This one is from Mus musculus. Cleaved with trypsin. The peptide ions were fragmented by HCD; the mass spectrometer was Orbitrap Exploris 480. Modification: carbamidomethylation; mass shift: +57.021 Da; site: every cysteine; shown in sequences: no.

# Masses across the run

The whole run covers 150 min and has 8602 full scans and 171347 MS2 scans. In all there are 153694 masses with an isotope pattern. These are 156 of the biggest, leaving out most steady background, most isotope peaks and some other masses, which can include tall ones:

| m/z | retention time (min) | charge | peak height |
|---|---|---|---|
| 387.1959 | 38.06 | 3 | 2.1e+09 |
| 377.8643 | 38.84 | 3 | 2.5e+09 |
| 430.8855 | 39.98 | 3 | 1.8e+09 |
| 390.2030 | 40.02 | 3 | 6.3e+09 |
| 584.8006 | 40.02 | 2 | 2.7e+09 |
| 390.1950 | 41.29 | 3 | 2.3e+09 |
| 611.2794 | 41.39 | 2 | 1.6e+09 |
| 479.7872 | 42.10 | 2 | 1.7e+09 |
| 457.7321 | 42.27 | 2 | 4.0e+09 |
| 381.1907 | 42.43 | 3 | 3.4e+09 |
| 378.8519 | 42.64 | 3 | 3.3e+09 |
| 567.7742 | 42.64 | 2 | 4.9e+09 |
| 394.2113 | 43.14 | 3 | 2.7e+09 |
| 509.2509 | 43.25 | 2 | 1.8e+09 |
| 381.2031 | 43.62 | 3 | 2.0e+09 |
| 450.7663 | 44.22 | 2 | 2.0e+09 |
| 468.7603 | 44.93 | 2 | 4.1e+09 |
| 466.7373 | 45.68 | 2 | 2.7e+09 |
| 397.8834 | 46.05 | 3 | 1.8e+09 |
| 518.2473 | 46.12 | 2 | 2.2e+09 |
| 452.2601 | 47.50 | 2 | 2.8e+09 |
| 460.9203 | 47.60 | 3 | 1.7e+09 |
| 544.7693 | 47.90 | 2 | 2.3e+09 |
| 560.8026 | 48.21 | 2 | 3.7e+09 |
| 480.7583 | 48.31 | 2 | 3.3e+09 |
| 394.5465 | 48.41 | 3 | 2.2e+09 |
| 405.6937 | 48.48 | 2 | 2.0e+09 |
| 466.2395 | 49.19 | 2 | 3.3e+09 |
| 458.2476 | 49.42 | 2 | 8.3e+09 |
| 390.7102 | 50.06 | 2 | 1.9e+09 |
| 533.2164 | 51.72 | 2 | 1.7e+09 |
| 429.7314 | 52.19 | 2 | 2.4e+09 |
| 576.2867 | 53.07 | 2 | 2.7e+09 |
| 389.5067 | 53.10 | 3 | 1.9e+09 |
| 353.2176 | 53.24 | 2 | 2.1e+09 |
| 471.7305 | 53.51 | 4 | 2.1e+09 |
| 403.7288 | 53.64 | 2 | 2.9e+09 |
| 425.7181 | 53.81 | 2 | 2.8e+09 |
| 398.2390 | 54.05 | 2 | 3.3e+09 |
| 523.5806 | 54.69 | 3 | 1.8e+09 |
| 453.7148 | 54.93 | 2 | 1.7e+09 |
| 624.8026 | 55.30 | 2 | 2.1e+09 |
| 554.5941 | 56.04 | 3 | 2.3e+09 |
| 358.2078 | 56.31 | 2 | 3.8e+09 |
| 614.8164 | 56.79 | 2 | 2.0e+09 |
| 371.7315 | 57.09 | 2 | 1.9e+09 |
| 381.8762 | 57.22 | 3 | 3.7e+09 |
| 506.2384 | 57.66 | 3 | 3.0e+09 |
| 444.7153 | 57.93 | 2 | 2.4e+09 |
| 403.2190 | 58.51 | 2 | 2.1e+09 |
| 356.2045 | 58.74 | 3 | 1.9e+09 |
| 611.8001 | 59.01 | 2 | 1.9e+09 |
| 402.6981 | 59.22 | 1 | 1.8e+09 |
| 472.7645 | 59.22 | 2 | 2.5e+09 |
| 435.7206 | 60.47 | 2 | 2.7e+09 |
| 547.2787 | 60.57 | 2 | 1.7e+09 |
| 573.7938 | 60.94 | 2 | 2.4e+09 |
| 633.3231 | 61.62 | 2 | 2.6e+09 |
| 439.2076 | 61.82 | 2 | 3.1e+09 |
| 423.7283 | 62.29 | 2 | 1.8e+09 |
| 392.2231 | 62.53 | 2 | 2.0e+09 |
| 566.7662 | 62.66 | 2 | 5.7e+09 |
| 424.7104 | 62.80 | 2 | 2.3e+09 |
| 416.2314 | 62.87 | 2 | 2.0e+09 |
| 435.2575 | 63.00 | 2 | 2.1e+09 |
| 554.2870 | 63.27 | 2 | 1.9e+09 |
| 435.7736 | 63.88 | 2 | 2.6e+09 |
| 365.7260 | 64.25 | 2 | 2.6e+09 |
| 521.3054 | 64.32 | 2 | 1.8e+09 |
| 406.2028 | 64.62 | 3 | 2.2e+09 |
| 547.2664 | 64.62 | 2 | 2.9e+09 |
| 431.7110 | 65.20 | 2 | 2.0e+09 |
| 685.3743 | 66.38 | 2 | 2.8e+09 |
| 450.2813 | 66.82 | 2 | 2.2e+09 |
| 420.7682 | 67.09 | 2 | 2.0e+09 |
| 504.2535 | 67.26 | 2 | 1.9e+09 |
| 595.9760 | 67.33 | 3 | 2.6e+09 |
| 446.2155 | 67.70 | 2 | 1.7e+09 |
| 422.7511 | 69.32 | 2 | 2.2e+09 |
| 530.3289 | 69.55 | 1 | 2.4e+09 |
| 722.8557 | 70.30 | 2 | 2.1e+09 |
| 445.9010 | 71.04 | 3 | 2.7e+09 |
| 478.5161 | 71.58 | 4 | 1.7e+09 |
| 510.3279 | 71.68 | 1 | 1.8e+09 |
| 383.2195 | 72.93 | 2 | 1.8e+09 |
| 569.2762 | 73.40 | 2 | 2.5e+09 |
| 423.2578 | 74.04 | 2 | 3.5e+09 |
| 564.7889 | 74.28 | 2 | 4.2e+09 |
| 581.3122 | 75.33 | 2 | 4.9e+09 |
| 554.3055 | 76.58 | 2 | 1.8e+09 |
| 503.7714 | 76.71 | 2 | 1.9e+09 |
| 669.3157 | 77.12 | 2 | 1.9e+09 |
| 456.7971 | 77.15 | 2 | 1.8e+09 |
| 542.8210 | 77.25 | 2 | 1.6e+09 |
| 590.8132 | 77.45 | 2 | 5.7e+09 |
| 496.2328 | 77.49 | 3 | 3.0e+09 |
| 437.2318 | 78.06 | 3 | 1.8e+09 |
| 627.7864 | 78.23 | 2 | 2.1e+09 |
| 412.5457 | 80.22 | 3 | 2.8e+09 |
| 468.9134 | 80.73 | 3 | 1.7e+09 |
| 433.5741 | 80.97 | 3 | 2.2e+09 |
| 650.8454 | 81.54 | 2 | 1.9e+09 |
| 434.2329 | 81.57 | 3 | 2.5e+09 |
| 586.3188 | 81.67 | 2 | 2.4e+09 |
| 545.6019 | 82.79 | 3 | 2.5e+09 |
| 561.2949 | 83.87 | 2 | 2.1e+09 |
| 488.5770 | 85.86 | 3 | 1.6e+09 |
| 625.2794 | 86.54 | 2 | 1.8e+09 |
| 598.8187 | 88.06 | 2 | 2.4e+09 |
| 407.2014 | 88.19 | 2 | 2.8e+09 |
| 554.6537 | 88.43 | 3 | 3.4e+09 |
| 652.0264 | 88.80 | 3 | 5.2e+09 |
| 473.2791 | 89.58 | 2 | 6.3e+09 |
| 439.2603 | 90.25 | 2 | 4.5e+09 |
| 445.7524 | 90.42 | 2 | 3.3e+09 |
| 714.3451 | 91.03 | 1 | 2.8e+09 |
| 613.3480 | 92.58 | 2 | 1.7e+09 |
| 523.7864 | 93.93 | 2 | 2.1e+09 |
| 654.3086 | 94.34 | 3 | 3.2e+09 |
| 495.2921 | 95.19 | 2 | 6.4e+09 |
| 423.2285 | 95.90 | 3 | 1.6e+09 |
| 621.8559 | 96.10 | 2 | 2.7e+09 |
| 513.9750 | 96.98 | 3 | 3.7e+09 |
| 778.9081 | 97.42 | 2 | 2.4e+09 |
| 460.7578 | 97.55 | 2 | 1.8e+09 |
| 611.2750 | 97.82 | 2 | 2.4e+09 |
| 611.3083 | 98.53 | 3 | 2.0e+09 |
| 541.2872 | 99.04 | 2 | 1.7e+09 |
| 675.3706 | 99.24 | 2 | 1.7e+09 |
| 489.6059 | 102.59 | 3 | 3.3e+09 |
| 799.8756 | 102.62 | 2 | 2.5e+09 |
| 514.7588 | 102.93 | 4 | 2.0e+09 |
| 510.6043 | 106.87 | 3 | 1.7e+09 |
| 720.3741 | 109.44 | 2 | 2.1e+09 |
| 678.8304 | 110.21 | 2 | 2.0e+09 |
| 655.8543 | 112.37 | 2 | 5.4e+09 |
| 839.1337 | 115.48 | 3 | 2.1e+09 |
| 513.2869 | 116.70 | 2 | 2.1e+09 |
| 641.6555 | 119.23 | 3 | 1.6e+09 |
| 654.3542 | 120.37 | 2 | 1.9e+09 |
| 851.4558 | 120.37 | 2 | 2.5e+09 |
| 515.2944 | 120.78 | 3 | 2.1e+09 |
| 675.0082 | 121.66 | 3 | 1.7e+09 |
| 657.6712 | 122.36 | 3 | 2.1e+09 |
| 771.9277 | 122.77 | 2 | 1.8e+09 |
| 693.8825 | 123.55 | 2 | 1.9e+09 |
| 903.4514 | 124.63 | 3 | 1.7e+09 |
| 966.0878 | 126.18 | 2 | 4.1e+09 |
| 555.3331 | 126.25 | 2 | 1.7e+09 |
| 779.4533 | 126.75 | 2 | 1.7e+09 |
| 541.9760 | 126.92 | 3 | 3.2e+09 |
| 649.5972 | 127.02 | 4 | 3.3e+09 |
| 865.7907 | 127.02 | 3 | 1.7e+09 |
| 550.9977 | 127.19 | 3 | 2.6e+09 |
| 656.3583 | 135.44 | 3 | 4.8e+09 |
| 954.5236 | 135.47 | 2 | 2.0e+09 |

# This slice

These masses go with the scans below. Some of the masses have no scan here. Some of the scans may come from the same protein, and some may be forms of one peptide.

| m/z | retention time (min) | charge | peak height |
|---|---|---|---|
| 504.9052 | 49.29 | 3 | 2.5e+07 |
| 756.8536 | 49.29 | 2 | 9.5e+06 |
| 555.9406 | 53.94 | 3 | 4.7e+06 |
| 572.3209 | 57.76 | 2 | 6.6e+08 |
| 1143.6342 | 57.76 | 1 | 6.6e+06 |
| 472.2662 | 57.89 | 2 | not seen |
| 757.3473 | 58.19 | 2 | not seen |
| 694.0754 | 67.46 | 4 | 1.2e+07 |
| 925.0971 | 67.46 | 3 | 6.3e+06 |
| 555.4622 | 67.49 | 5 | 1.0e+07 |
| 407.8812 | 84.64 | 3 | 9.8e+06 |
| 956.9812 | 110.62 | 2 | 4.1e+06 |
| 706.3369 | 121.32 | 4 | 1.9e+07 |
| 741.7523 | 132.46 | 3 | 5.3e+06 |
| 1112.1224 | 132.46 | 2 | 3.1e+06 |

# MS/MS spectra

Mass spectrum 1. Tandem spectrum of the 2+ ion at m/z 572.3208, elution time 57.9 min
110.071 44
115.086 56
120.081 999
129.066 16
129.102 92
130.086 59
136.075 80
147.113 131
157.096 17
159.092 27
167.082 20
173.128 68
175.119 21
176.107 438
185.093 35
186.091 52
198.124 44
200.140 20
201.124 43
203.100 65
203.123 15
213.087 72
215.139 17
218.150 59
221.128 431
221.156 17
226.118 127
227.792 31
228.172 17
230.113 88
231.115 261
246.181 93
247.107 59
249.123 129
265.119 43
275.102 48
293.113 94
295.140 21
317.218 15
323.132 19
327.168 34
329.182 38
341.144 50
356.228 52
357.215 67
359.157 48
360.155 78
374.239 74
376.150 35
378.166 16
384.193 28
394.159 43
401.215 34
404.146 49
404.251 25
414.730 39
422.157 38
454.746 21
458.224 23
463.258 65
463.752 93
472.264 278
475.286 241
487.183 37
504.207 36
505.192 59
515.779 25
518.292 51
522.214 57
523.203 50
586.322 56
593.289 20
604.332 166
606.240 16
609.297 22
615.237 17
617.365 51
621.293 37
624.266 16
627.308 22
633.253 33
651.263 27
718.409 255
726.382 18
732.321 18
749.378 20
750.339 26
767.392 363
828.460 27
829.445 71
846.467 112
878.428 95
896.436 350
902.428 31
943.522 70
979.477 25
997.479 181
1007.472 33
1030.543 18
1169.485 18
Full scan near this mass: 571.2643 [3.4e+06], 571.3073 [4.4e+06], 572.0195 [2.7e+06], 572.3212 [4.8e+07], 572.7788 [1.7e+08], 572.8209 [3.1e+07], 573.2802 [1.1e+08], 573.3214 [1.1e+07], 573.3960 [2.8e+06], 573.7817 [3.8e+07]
Fragment matches:
  129.102 y1-H2O
  130.086 y1-NH3
  147.113 y1
  173.128 a2
  200.140 y2-H2O
  201.124 b2
  218.150 y2
  317.218 y3
  404.251 y4
  414.730 y8-H2O++
  463.258 y9-H2O++
  463.752 y9-NH3++
  472.264 y9++
  515.779 y10++
  518.292 y5
  617.365 y6
  718.409 y7
  828.460 y8-H2O
  829.445 y8-NH3
  846.467 y8
  943.522 y9
Best match: LSPQTVNSVAK
Assignment confidence: very high

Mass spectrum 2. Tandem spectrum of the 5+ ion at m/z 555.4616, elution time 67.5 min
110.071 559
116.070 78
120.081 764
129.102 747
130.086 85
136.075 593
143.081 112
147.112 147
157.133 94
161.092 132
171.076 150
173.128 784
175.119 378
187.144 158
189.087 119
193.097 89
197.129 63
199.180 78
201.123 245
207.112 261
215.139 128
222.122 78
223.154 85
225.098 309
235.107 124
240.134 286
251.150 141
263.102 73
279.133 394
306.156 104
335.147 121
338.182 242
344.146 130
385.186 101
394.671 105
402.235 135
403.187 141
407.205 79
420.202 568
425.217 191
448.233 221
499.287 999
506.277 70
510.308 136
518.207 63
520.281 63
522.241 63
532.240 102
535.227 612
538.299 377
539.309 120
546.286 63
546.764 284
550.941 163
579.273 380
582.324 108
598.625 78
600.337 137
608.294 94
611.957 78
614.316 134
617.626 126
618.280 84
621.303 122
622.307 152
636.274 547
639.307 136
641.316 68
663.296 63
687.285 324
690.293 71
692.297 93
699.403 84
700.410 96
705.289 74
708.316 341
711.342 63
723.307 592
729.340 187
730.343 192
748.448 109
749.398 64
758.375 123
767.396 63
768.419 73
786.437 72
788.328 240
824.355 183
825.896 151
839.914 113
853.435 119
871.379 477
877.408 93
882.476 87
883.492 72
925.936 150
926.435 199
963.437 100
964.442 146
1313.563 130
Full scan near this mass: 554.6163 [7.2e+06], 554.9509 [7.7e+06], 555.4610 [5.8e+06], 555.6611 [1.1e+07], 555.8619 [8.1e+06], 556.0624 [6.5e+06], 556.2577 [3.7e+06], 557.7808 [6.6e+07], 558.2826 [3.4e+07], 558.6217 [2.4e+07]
Fragment matches:
  110.071 imm(H)
  136.075 imm(Y)
  173.128 a2
  175.119 y1
  201.123 b2
  306.156 y2
  338.182 int LSH
  407.205 b4-H2O
  420.202 y3
  425.217 b4
  518.207 y4-NH3
  520.281 b5-H2O
  535.227 y4
  538.299 b5
  598.625 b16+++
  617.626 b17+++
  636.274 y5
  705.289 y6-H2O
  723.307 y6
  758.375 b14++
  824.355 y7
  839.914 b15++
  925.936 b17++
  926.435 b17++ iso1
Best match: SLSHLPLHSNKEDGYDGVTSTDNMR
Assignment confidence: very high

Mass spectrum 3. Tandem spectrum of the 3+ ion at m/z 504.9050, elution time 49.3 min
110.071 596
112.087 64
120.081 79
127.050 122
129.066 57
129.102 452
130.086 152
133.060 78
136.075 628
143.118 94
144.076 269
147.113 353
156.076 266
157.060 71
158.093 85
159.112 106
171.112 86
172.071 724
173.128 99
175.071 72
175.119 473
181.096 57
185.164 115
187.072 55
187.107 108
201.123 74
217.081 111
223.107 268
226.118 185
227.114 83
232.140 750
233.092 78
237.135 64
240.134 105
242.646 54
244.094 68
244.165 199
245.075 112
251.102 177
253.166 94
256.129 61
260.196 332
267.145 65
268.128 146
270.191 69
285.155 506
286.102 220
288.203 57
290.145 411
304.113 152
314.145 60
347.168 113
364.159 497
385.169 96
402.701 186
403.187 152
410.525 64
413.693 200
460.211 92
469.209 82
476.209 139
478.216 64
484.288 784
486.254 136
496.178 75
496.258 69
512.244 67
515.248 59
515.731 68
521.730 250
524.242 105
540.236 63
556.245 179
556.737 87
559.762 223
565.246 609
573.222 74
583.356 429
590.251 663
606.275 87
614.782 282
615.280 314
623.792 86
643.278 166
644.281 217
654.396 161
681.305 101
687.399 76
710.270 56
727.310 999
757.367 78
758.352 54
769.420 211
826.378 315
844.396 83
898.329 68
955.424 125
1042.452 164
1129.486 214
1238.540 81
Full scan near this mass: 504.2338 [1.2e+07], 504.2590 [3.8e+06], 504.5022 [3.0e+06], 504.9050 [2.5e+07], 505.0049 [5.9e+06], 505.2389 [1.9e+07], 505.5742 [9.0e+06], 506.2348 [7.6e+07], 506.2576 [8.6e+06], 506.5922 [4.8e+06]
Fragment matches:
  110.071 imm(H)
  112.087 imm(R-NH3)
  143.118 int GL-CO
  144.076 a2
  157.060 int SS-H2O
  158.093 y1-NH3
  159.112 int VS-CO
  171.112 int GL
  172.071 b2
  175.071 int SS
  175.119 y1
  187.107 int VS
  217.081 int SE
  232.140 y2
  237.135 int VH
  244.094 int NE
  245.075 int ED
  267.145 b3-H2O
  268.128 b3-NH3
  285.155 b3
  286.102 int SSE-H2O
  304.113 int SSE
  347.168 y3
  364.159 y6++
  413.693 y7++
  469.209 y8-H2O++
  476.209 y4
  478.216 y8++
  496.178 int HNED
  521.730 y9++
  556.245 y10-H2O++
  556.737 y10-NH3++
  565.246 y10++
  573.222 y5-NH3
  590.251 y5
  614.782 y11++
  615.280 y11++ iso1
  727.310 y6
  826.378 y7
  955.424 y8
  1042.452 y9
  1129.486 y10
Best match: NGLVSSEVHNEDGR
Assignment confidence: very high

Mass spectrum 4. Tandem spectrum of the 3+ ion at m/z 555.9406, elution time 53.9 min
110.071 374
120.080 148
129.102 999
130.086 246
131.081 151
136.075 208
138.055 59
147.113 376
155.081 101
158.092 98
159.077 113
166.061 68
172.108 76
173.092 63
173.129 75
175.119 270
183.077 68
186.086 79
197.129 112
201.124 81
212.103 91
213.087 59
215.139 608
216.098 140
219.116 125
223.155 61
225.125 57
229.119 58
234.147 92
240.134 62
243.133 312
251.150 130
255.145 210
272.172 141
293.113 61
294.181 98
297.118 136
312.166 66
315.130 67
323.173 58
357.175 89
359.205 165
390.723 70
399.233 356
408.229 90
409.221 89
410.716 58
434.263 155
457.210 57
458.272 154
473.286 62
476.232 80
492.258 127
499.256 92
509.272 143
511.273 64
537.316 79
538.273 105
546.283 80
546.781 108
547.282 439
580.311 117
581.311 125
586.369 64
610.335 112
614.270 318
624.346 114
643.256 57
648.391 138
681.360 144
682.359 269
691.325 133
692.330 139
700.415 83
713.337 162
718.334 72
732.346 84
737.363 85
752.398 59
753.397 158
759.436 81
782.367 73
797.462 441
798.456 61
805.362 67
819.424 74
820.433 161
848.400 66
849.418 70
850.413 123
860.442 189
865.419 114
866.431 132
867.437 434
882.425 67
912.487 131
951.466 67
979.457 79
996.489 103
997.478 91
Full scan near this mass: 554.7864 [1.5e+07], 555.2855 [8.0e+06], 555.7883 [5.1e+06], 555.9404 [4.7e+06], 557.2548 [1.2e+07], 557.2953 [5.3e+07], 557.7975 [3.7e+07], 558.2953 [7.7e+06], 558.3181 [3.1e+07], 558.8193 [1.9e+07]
Fragment matches: nothing assigned
Best match: unidentified
Seems to contain ions of: LENATATNFK, 2+, precursor 554.78. Ions: y1 147.113, b2 243.133, y2 294.181, b3 357.175, y4 509.272, y5 580.311, y6 681.360, y7 752.398, y8 866.431

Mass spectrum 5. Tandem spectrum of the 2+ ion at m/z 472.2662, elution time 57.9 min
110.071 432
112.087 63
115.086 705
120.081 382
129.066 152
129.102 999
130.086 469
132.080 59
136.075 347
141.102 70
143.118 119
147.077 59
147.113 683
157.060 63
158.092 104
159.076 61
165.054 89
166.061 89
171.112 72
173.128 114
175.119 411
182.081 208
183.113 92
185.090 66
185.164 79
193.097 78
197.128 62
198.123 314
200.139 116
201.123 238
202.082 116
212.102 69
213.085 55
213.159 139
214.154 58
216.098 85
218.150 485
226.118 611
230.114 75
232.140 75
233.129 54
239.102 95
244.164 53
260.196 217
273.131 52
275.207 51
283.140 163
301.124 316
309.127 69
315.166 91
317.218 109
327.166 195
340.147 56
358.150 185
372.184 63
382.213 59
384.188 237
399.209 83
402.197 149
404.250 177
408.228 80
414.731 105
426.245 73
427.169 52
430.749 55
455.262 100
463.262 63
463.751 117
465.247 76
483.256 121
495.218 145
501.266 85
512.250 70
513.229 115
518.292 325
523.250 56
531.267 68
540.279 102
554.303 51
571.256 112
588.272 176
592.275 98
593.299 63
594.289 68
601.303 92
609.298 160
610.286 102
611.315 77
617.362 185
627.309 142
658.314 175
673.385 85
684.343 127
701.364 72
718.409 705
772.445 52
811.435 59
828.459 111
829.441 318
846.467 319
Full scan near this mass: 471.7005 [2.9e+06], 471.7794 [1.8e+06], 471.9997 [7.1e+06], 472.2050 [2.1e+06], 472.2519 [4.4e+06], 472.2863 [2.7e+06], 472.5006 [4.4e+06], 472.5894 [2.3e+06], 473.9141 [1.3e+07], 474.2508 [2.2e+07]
Against scan 1, the neutral mass is about 200.11 Da lighter. The peaks in common include scan 1's y1, y2, y3, y4, y5, y6, y7 and y8.
Fragment matches:
  129.102 y1-H2O
  130.086 y1-NH3
  147.113 y1
  198.123 a2
  200.139 y2-H2O
  201.123 y2-NH3
  218.150 y2
  226.118 b2
  315.166 int TVN
  317.218 y3
  327.166 b3
  372.184 int NSVA
  402.197 int TVNS
  404.250 y4
  408.228 b4-H2O
  414.731 y8-H2O++
  463.262 p-H2O++
  463.751 p-NH3++
  501.266 y5-NH3
  518.292 y5
  523.250 b5-NH3
  540.279 b5
  609.298 b6-H2O
  610.286 b6-NH3
  617.362 y6
  627.309 b6
  718.409 y7
  828.459 y8-H2O
  829.441 y8-NH3
  846.467 y8
Best match: PQTVNSVAK
Assignment confidence: very high

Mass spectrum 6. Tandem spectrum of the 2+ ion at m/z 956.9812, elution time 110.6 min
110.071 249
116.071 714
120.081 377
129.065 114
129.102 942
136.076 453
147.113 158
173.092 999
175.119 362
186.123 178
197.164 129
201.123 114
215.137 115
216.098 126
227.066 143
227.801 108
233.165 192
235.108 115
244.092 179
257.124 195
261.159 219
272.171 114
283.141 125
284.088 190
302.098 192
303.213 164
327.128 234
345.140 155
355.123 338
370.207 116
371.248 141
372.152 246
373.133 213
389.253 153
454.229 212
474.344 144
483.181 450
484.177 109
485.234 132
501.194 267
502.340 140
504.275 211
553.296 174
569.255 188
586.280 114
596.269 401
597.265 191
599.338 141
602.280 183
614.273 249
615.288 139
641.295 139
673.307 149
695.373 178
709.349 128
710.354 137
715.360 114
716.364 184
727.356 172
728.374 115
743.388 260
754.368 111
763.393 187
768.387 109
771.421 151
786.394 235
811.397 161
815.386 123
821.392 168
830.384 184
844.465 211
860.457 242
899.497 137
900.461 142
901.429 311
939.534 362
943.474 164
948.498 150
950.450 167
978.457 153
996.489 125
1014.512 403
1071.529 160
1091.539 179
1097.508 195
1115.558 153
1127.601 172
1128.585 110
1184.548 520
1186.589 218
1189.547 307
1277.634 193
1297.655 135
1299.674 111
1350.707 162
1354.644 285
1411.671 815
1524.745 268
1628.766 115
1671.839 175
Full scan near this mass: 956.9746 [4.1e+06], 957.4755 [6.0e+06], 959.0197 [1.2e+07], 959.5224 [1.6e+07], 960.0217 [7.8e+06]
Fragment matches:
  116.071 y1
  173.092 y2
  227.066 b2-H2O
  244.092 int DGA
  257.124 int GAQ
  284.088 b3-H2O
  302.098 b3
  345.140 a4
  355.123 b4-H2O
  370.207 int GAQL
  372.152 int DGAQ
  373.133 b4
  483.181 b5-H2O
  501.194 b5
  586.280 a6
  596.269 b6-H2O
  614.273 b6
  709.349 b7-H2O
  727.356 b7
  771.421 y7
  900.461 y8
  1115.558 y10
  1186.589 y11
  1299.674 y12
Best match: EDGAQLLASQEKELDLGP
Assignment confidence: very high

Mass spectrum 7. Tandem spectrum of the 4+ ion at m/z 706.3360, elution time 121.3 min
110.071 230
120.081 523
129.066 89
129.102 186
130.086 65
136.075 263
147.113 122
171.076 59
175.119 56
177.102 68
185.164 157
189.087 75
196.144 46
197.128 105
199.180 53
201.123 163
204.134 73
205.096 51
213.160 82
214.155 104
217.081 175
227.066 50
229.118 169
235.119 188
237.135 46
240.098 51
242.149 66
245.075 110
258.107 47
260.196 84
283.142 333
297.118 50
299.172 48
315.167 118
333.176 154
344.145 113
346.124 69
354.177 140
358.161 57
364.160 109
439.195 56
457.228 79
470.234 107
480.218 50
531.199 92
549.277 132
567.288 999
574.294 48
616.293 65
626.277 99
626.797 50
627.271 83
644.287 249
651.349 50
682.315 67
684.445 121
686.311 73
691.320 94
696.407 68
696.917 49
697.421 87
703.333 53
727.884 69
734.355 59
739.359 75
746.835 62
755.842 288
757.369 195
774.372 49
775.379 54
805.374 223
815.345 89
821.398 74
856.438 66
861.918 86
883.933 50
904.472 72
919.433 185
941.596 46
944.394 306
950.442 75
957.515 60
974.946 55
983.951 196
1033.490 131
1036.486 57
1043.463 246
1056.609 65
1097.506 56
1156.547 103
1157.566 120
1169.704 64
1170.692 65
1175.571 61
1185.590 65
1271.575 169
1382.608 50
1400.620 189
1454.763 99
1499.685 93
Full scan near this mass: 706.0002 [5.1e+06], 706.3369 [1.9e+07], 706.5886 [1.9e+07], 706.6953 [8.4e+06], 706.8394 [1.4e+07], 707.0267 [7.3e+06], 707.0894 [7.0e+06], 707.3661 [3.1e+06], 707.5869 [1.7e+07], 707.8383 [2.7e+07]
Fragment matches:
  110.071 imm(H)
  129.102 y1-H2O
  130.086 y1-NH3
  147.113 y1
  189.087 a2
  204.134 y2
  217.081 b2
  299.172 int QGL
  315.167 y3-H2O
  333.176 y3
  344.145 int VED
  346.124 b3
  358.161 int EDL
  364.160 int PHE
  457.228 int IVED
  470.234 y4
  531.199 b5
  549.277 y5-H2O
  567.288 y5
  616.293 a6
  626.277 b6-H2O
  626.797 y11++
  644.287 b6
  682.315 y6
  691.320 y12++
  739.359 b7-H2O
  746.835 y13-H2O++
  755.842 y13++
  757.369 b7
  805.374 y14++
  856.438 b8
  861.918 y15++
  919.433 y16++
  974.946 y17-H2O++
  983.951 y17++
  1033.490 y18++
Best match: TDEQGLIVEDLVEEVGREEDPHEGK
Assignment confidence: very high

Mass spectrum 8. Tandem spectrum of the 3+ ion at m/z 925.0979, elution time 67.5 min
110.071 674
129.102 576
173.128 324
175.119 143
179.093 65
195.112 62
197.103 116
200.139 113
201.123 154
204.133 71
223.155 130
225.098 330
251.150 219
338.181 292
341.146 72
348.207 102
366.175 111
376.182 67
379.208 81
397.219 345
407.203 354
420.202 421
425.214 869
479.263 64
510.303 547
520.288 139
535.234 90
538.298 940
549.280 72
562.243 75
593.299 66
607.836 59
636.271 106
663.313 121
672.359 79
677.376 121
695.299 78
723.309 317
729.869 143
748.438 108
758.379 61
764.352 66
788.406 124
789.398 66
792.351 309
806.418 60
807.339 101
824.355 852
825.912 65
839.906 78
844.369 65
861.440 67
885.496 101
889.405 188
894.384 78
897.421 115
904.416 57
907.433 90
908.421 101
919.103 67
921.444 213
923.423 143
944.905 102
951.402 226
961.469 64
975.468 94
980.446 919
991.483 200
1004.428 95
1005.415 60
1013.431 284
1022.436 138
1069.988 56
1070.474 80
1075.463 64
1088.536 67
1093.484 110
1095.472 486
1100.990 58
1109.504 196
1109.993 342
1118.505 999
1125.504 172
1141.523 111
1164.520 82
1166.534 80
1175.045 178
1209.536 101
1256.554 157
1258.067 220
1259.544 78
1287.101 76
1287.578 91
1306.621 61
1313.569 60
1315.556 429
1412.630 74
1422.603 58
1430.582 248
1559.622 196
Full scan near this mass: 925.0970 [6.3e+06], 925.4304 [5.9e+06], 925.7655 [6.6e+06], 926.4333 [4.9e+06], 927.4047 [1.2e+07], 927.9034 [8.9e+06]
Same neutral mass as scan 2, in a different charge state and at about the same time. The peaks in common include scan 2's b14++, b15++, y1, y3, y4, y5, y6 and y7.
Fragment matches:
  110.071 imm(H)
  173.128 a2
  175.119 y1
  197.103 int SH-CO
  201.123 b2
  223.155 int HL-CO
  225.098 int SH
  251.150 int HL
  338.181 int LSH
  397.219 a4
  407.203 b4-H2O
  420.202 y3
  425.214 b4
  510.303 a5
  520.288 b5-H2O
  535.234 y4
  538.298 b5
  549.280 int PLHSN
  607.836 b11++
  636.271 y5
  672.359 b12++
  677.376 int PLHSNK
  723.309 y6
  729.869 b13++
  748.438 b7
  758.379 b14++
  807.339 y7-NH3
  824.355 y7
  839.906 b15++
  844.369 y15++
  885.496 b8
  897.421 b16++
  919.103 p-H2O+++
  923.423 y8
  944.905 y17++
  975.468 b18++
  980.446 y9
  1004.428 y18-H2O++
  1013.431 y18++
  1069.988 y19++
  1095.472 y10
  1109.504 y20-H2O++
  1109.993 y20-NH3++
  1118.505 y20++
  1166.534 y21-NH3++
  1175.045 y21++
  1287.101 y23++
  1315.556 y12
  1430.582 y13
  1559.622 y14
Best match: SLSHLPLHSNKEDGYDGVTSTDNMR
Assignment confidence: very high

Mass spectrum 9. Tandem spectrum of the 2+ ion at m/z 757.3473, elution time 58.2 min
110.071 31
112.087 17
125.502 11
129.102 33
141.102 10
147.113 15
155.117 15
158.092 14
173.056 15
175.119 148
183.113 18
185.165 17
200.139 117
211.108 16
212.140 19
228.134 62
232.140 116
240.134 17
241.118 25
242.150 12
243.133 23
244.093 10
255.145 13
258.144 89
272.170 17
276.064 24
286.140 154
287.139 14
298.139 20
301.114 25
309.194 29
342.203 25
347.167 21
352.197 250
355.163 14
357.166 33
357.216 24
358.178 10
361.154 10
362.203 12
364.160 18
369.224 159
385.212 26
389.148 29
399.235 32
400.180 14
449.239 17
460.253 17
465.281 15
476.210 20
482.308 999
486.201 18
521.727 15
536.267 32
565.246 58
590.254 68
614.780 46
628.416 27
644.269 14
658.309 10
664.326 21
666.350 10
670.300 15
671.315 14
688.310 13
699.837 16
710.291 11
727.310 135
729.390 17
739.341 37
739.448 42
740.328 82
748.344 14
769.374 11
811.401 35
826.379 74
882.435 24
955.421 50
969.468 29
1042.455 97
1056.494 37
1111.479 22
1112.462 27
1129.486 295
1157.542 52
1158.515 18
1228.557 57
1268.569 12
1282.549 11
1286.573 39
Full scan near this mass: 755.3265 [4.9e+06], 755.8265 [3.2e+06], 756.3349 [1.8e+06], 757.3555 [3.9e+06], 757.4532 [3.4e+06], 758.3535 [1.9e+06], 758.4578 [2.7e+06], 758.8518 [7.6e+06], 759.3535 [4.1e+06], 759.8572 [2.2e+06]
Relative to scan 3, the neutral mass is about 0.99 Da heavier. Recurring here: scan 3's y6, y7, y8, y9, y9++, y10, y10++ and y11++. Shifted by that mass: scan 3's b2 to 173.056, b3 to 286.140.
Fragment matches:
  110.071 imm(H)
  112.087 imm(R-NH3)
  158.092 y1-NH3
  173.056 b2
  175.119 y1
  232.140 y2
  258.144 a3
  286.140 b3
  347.167 y3
  357.216 int GLVS
  476.210 y4
  521.727 y9++
  565.246 y10++
  590.254 y5
  614.780 y11++
  688.310 b7
  699.837 y13++
  710.291 y6-NH3
  727.310 y6
  748.344 p-H2O++
  769.374 b8-H2O
  826.379 y7
  955.421 y8
  1042.455 y9
  1111.479 y10-H2O
  1112.462 y10-NH3
  1129.486 y10
  1228.557 y11
  1282.549 b12
Best match: N[Deamidated]GLVSSEVHNEDGR
Assignment confidence: very high

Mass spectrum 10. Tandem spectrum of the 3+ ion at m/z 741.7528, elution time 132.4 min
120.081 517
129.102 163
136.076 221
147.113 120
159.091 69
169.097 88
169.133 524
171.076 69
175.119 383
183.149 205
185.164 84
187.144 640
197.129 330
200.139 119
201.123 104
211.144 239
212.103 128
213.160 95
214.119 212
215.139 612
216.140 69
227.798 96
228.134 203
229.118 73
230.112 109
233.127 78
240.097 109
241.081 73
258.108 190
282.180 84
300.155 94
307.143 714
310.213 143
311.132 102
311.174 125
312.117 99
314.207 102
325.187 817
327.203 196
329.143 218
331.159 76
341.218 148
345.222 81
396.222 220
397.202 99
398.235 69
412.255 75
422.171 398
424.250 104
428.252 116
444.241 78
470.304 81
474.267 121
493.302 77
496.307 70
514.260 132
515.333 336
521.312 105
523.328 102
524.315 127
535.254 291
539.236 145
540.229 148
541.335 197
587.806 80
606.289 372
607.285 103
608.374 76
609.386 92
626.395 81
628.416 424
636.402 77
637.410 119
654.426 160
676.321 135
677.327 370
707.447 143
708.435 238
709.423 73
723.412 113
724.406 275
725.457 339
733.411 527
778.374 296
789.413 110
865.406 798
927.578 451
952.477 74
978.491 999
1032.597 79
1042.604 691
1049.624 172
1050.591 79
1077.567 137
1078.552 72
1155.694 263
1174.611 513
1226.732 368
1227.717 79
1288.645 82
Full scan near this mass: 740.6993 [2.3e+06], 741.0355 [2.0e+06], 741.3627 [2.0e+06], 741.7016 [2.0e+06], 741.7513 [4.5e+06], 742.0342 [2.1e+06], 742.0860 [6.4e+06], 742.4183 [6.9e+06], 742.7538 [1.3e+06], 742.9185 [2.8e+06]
Fragment matches:
  129.102 y1-H2O
  147.113 y1
  169.097 int AP
  183.149 int PL-CO
  185.164 int LV-CO
  187.144 a2
  197.129 b2-H2O
  200.139 int NL-CO
  201.123 int LS
  211.144 int PL
  212.103 int NP
  213.160 int LV
  214.119 int VN
  215.139 b2
  216.140 b2 iso1
  228.134 int NL
  229.118 int LD
  282.180 int LAP
  300.155 int ALD
  307.143 y2
  310.213 int PVL
  314.207 b3
  325.187 int PLN
  327.203 int LVN
  331.159 int STAA
  341.218 int NLL
  396.222 int APLN
  412.255 int NLLA
  422.171 y3
  428.252 b4
  523.328 b5-H2O
  535.254 y4
  541.335 b5
  587.806 y11++
  606.289 y5
  636.402 b6-H2O
  654.426 b6
  677.327 y6
  707.447 b7-H2O
  708.435 b7-NH3
  725.457 b7
  778.374 y7
  865.406 y8
  978.491 y9
  1032.597 b10-NH3
  1049.624 b10
  1077.567 y10
  1174.611 y11
  1288.645 y12
Best match: TLVNLLAPLNPVLSTAALDCK
Assignment confidence: very high
Probable co-eluting peptide: QEAIDWLLGLAVR, 2+, precursor 742.42. Ions: y1 175.119, b2 258.108, b3 329.143, y3 345.222, y5 515.333, y6 628.416, y8 927.578, y9 1042.604, y10 1155.694, y11 1226.732

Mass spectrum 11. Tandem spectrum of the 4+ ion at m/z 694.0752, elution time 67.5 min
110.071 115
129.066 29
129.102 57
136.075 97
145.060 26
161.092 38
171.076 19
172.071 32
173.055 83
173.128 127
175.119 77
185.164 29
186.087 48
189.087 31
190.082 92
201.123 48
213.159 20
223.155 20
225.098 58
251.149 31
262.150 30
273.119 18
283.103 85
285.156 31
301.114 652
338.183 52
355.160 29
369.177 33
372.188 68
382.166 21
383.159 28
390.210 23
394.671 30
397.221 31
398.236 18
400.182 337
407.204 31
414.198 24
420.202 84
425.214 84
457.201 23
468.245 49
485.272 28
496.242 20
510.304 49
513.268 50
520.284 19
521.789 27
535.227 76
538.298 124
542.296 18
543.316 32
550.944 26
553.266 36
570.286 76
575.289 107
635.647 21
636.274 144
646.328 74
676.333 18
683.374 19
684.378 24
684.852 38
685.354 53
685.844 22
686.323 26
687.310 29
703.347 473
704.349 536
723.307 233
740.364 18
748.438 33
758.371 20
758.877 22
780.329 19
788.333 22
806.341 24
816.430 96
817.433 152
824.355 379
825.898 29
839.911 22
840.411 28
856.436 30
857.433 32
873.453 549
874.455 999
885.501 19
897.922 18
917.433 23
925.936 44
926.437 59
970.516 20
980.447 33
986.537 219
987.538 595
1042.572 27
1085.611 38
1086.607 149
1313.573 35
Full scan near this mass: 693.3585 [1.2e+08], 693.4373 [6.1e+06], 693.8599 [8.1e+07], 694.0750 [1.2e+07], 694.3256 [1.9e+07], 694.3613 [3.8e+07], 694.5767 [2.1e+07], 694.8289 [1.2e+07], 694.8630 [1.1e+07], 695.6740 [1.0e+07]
Same neutral mass as scan 2, at another charge and at about the same time. The peaks in common include scan 2's b15++, b17++, y1, y3, y4, y5, y6 and y7.
Fragment matches:
  110.071 imm(H)
  136.075 imm(Y)
  173.128 a2
  175.119 y1
  201.123 b2
  338.183 int LSH
  372.188 int NKE
  397.221 a4
  407.204 b4-H2O
  420.202 y3
  425.214 b4
  510.304 a5
  520.284 b5-H2O
  535.227 y4
  538.298 b5
  636.274 y5
  723.307 y6
  748.438 b7
  758.371 b14++
  758.877 b14++ iso1
  806.341 y7-H2O
  824.355 y7
  839.911 b15++
  840.411 b15++ iso1
  885.501 b8
  917.433 b17-NH3++
  925.936 b17++
  926.437 b17++ iso1
  980.447 y9
Best match: SLSHLPLHSNKEDGYDGVTSTDNMR
Assignment confidence: very high
Probable co-eluting peptide: DGQVIGIGAGQQSR, 2+, precursor 693.36. Ions: b2 173.055, y2 262.150, b3 301.114, y3 390.210, b4 400.182, b5 513.268, b6 570.286, y5 575.289, y6 646.328, b7 683.374, y7 703.347, y8 816.430, y9 873.453, y10 986.537, y11 1085.611

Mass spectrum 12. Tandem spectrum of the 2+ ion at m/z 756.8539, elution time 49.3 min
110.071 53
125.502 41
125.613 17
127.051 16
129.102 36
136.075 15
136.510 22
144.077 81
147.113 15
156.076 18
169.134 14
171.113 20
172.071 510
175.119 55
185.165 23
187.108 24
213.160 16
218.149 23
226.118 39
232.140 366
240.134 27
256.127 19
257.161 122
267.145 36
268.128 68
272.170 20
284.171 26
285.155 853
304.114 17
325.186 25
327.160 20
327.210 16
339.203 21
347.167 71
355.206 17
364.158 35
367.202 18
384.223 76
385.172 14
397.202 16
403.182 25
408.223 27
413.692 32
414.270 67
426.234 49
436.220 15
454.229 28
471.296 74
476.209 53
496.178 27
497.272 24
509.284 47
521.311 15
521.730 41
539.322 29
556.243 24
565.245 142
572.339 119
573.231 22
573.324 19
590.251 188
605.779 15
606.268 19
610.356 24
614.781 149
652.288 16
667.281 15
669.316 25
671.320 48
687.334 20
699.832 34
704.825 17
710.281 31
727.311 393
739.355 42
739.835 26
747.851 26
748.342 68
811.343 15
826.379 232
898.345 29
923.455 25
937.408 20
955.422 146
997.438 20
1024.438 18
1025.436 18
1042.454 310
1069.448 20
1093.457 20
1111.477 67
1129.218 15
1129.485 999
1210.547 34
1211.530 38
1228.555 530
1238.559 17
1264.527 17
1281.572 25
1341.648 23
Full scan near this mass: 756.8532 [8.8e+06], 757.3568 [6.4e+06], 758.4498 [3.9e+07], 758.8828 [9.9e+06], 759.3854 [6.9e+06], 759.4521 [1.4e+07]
The same neutral mass as scan 3, at another charge and at about the same time. Recurring here: scan 3's y7, y7++, y8, y9, y9++, y10, y10++ and y11++.
Fragment matches:
  110.071 imm(H)
  144.077 a2
  171.113 int GL
  172.071 b2
  175.119 y1
  185.165 int LV-CO
  187.108 int VS
  213.160 int LV
  232.140 y2
  257.161 a3
  267.145 b3-H2O
  268.128 b3-NH3
  285.155 b3
  304.114 int SSE
  347.167 y3
  384.223 b4
  403.182 int VSSE
  413.692 y7++
  454.229 b5-NH3
  476.209 y4
  496.178 int HNED
  521.730 y9++
  556.243 y10-H2O++
  565.245 y10++
  573.231 y5-NH3
  590.251 y5
  605.779 y11-H2O++
  606.268 y11-NH3++
  614.781 y11++
  669.316 b7-H2O
  671.320 y12++
  687.334 b7
  699.832 y13++
  710.281 y6-NH3
  727.311 y6
  747.851 p-H2O++
  748.342 p-NH3++
  826.379 y7
  923.455 b9
  937.408 y8-H2O
  955.422 y8
  1024.438 y9-H2O
  1025.436 y9-NH3
  1042.454 y9
  1111.477 y10-H2O
  1129.485 y10
  1210.547 y11-H2O
  1211.530 y11-NH3
  1228.555 y11
  1281.572 b12
  1341.648 y12
Best match: NGLVSSEVHNEDGR
Assignment confidence: very high

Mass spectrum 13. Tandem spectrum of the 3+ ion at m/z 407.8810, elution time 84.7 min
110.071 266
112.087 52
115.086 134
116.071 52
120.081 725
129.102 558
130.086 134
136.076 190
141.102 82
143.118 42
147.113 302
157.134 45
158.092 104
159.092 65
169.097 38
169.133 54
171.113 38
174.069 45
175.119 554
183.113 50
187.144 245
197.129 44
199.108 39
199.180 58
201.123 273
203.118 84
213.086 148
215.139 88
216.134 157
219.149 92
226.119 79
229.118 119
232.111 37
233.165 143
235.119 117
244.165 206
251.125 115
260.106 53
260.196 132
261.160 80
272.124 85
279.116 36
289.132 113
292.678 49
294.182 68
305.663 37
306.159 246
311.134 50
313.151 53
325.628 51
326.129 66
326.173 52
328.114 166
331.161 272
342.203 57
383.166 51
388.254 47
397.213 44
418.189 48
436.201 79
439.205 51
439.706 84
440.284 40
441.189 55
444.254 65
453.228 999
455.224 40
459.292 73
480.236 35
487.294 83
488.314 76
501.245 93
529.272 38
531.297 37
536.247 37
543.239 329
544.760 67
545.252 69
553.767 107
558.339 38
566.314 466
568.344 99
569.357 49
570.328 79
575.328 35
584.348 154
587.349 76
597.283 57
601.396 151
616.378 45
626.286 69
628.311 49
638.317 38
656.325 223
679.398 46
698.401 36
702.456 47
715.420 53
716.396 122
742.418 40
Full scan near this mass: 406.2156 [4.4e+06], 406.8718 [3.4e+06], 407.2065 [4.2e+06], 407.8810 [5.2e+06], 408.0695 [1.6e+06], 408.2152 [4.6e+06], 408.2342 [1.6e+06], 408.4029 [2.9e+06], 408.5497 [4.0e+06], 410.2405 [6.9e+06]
Fragment matches:
  112.087 imm(R-NH3)
  120.081 imm(F)
  158.092 y1-NH3
  175.119 y1
  199.108 b2-NH3
  216.134 b2
  272.124 b5++
  289.132 y2-NH3
  306.159 y2
  313.151 b3-H2O
  326.173 int PDI
  328.114 int DPD
  331.161 b3
  342.203 int DIL
  436.201 y3-NH3
  453.228 y3
  543.239 b5
  566.314 y4
  638.317 b6-H2O
  656.325 b6
  679.398 y5
Best match: SKDPDILFMR
Assignment confidence: very high

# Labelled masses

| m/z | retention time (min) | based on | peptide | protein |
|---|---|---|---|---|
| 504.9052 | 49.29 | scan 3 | NGLVSSEVHNEDGR | Tmem106b |
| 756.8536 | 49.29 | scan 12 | NGLVSSEVHNEDGR | Tmem106b |
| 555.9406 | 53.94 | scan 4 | not assigned | - |
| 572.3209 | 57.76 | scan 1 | LSPQTVNSVAK | Sri |
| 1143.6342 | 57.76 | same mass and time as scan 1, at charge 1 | LSPQTVNSVAK | Sri |
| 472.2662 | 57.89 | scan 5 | PQTVNSVAK | Sri |
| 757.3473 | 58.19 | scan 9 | N[Deamidated]GLVSSEVHNEDGR | Tmem106b |
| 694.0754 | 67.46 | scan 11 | SLSHLPLHSNKEDGYDGVTSTDNMR | Tmem106b |
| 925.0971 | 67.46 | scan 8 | SLSHLPLHSNKEDGYDGVTSTDNMR | Tmem106b |
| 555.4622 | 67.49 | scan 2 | SLSHLPLHSNKEDGYDGVTSTDNMR | Tmem106b |
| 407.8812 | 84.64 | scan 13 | SKDPDILFMR | Rasa1 |
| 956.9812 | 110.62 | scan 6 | EDGAQLLASQEKELDLGP | Mrps30 |
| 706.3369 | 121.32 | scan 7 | TDEQGLIVEDLVEEVGREEDPHEGK | Rasa1 |
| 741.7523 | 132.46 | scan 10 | TLVNLLAPLNPVLSTAALDCK | Mrps30 |
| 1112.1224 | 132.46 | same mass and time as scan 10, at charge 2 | TLVNLLAPLNPVLSTAALDCK | Mrps30 |

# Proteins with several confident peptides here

- Scans 1 and 5: 2 peptides of Sorcin (Sri, Q6P069). These scans cover residues 136-146 of its 198 residues.
- Scans 2, 3, 8, 9, 11 and 12: 2 peptides of Transmembrane protein 106B (Tmem106b, Q80X71). These scans cover residues 4-42 of its 275 residues.
- Scans 6 and 10: 2 peptides of Large ribosomal subunit protein mL65 (Mrps30, Q9D0G0). These scans cover residues 177-197 and 425-442 of its 442 residues.
- Scans 7 and 13: 2 peptides of Ras GTPase-activating protein 1 (Rasa1, E9PYG6). These scans cover residues 316-340 and 656-665 of its 1038 residues.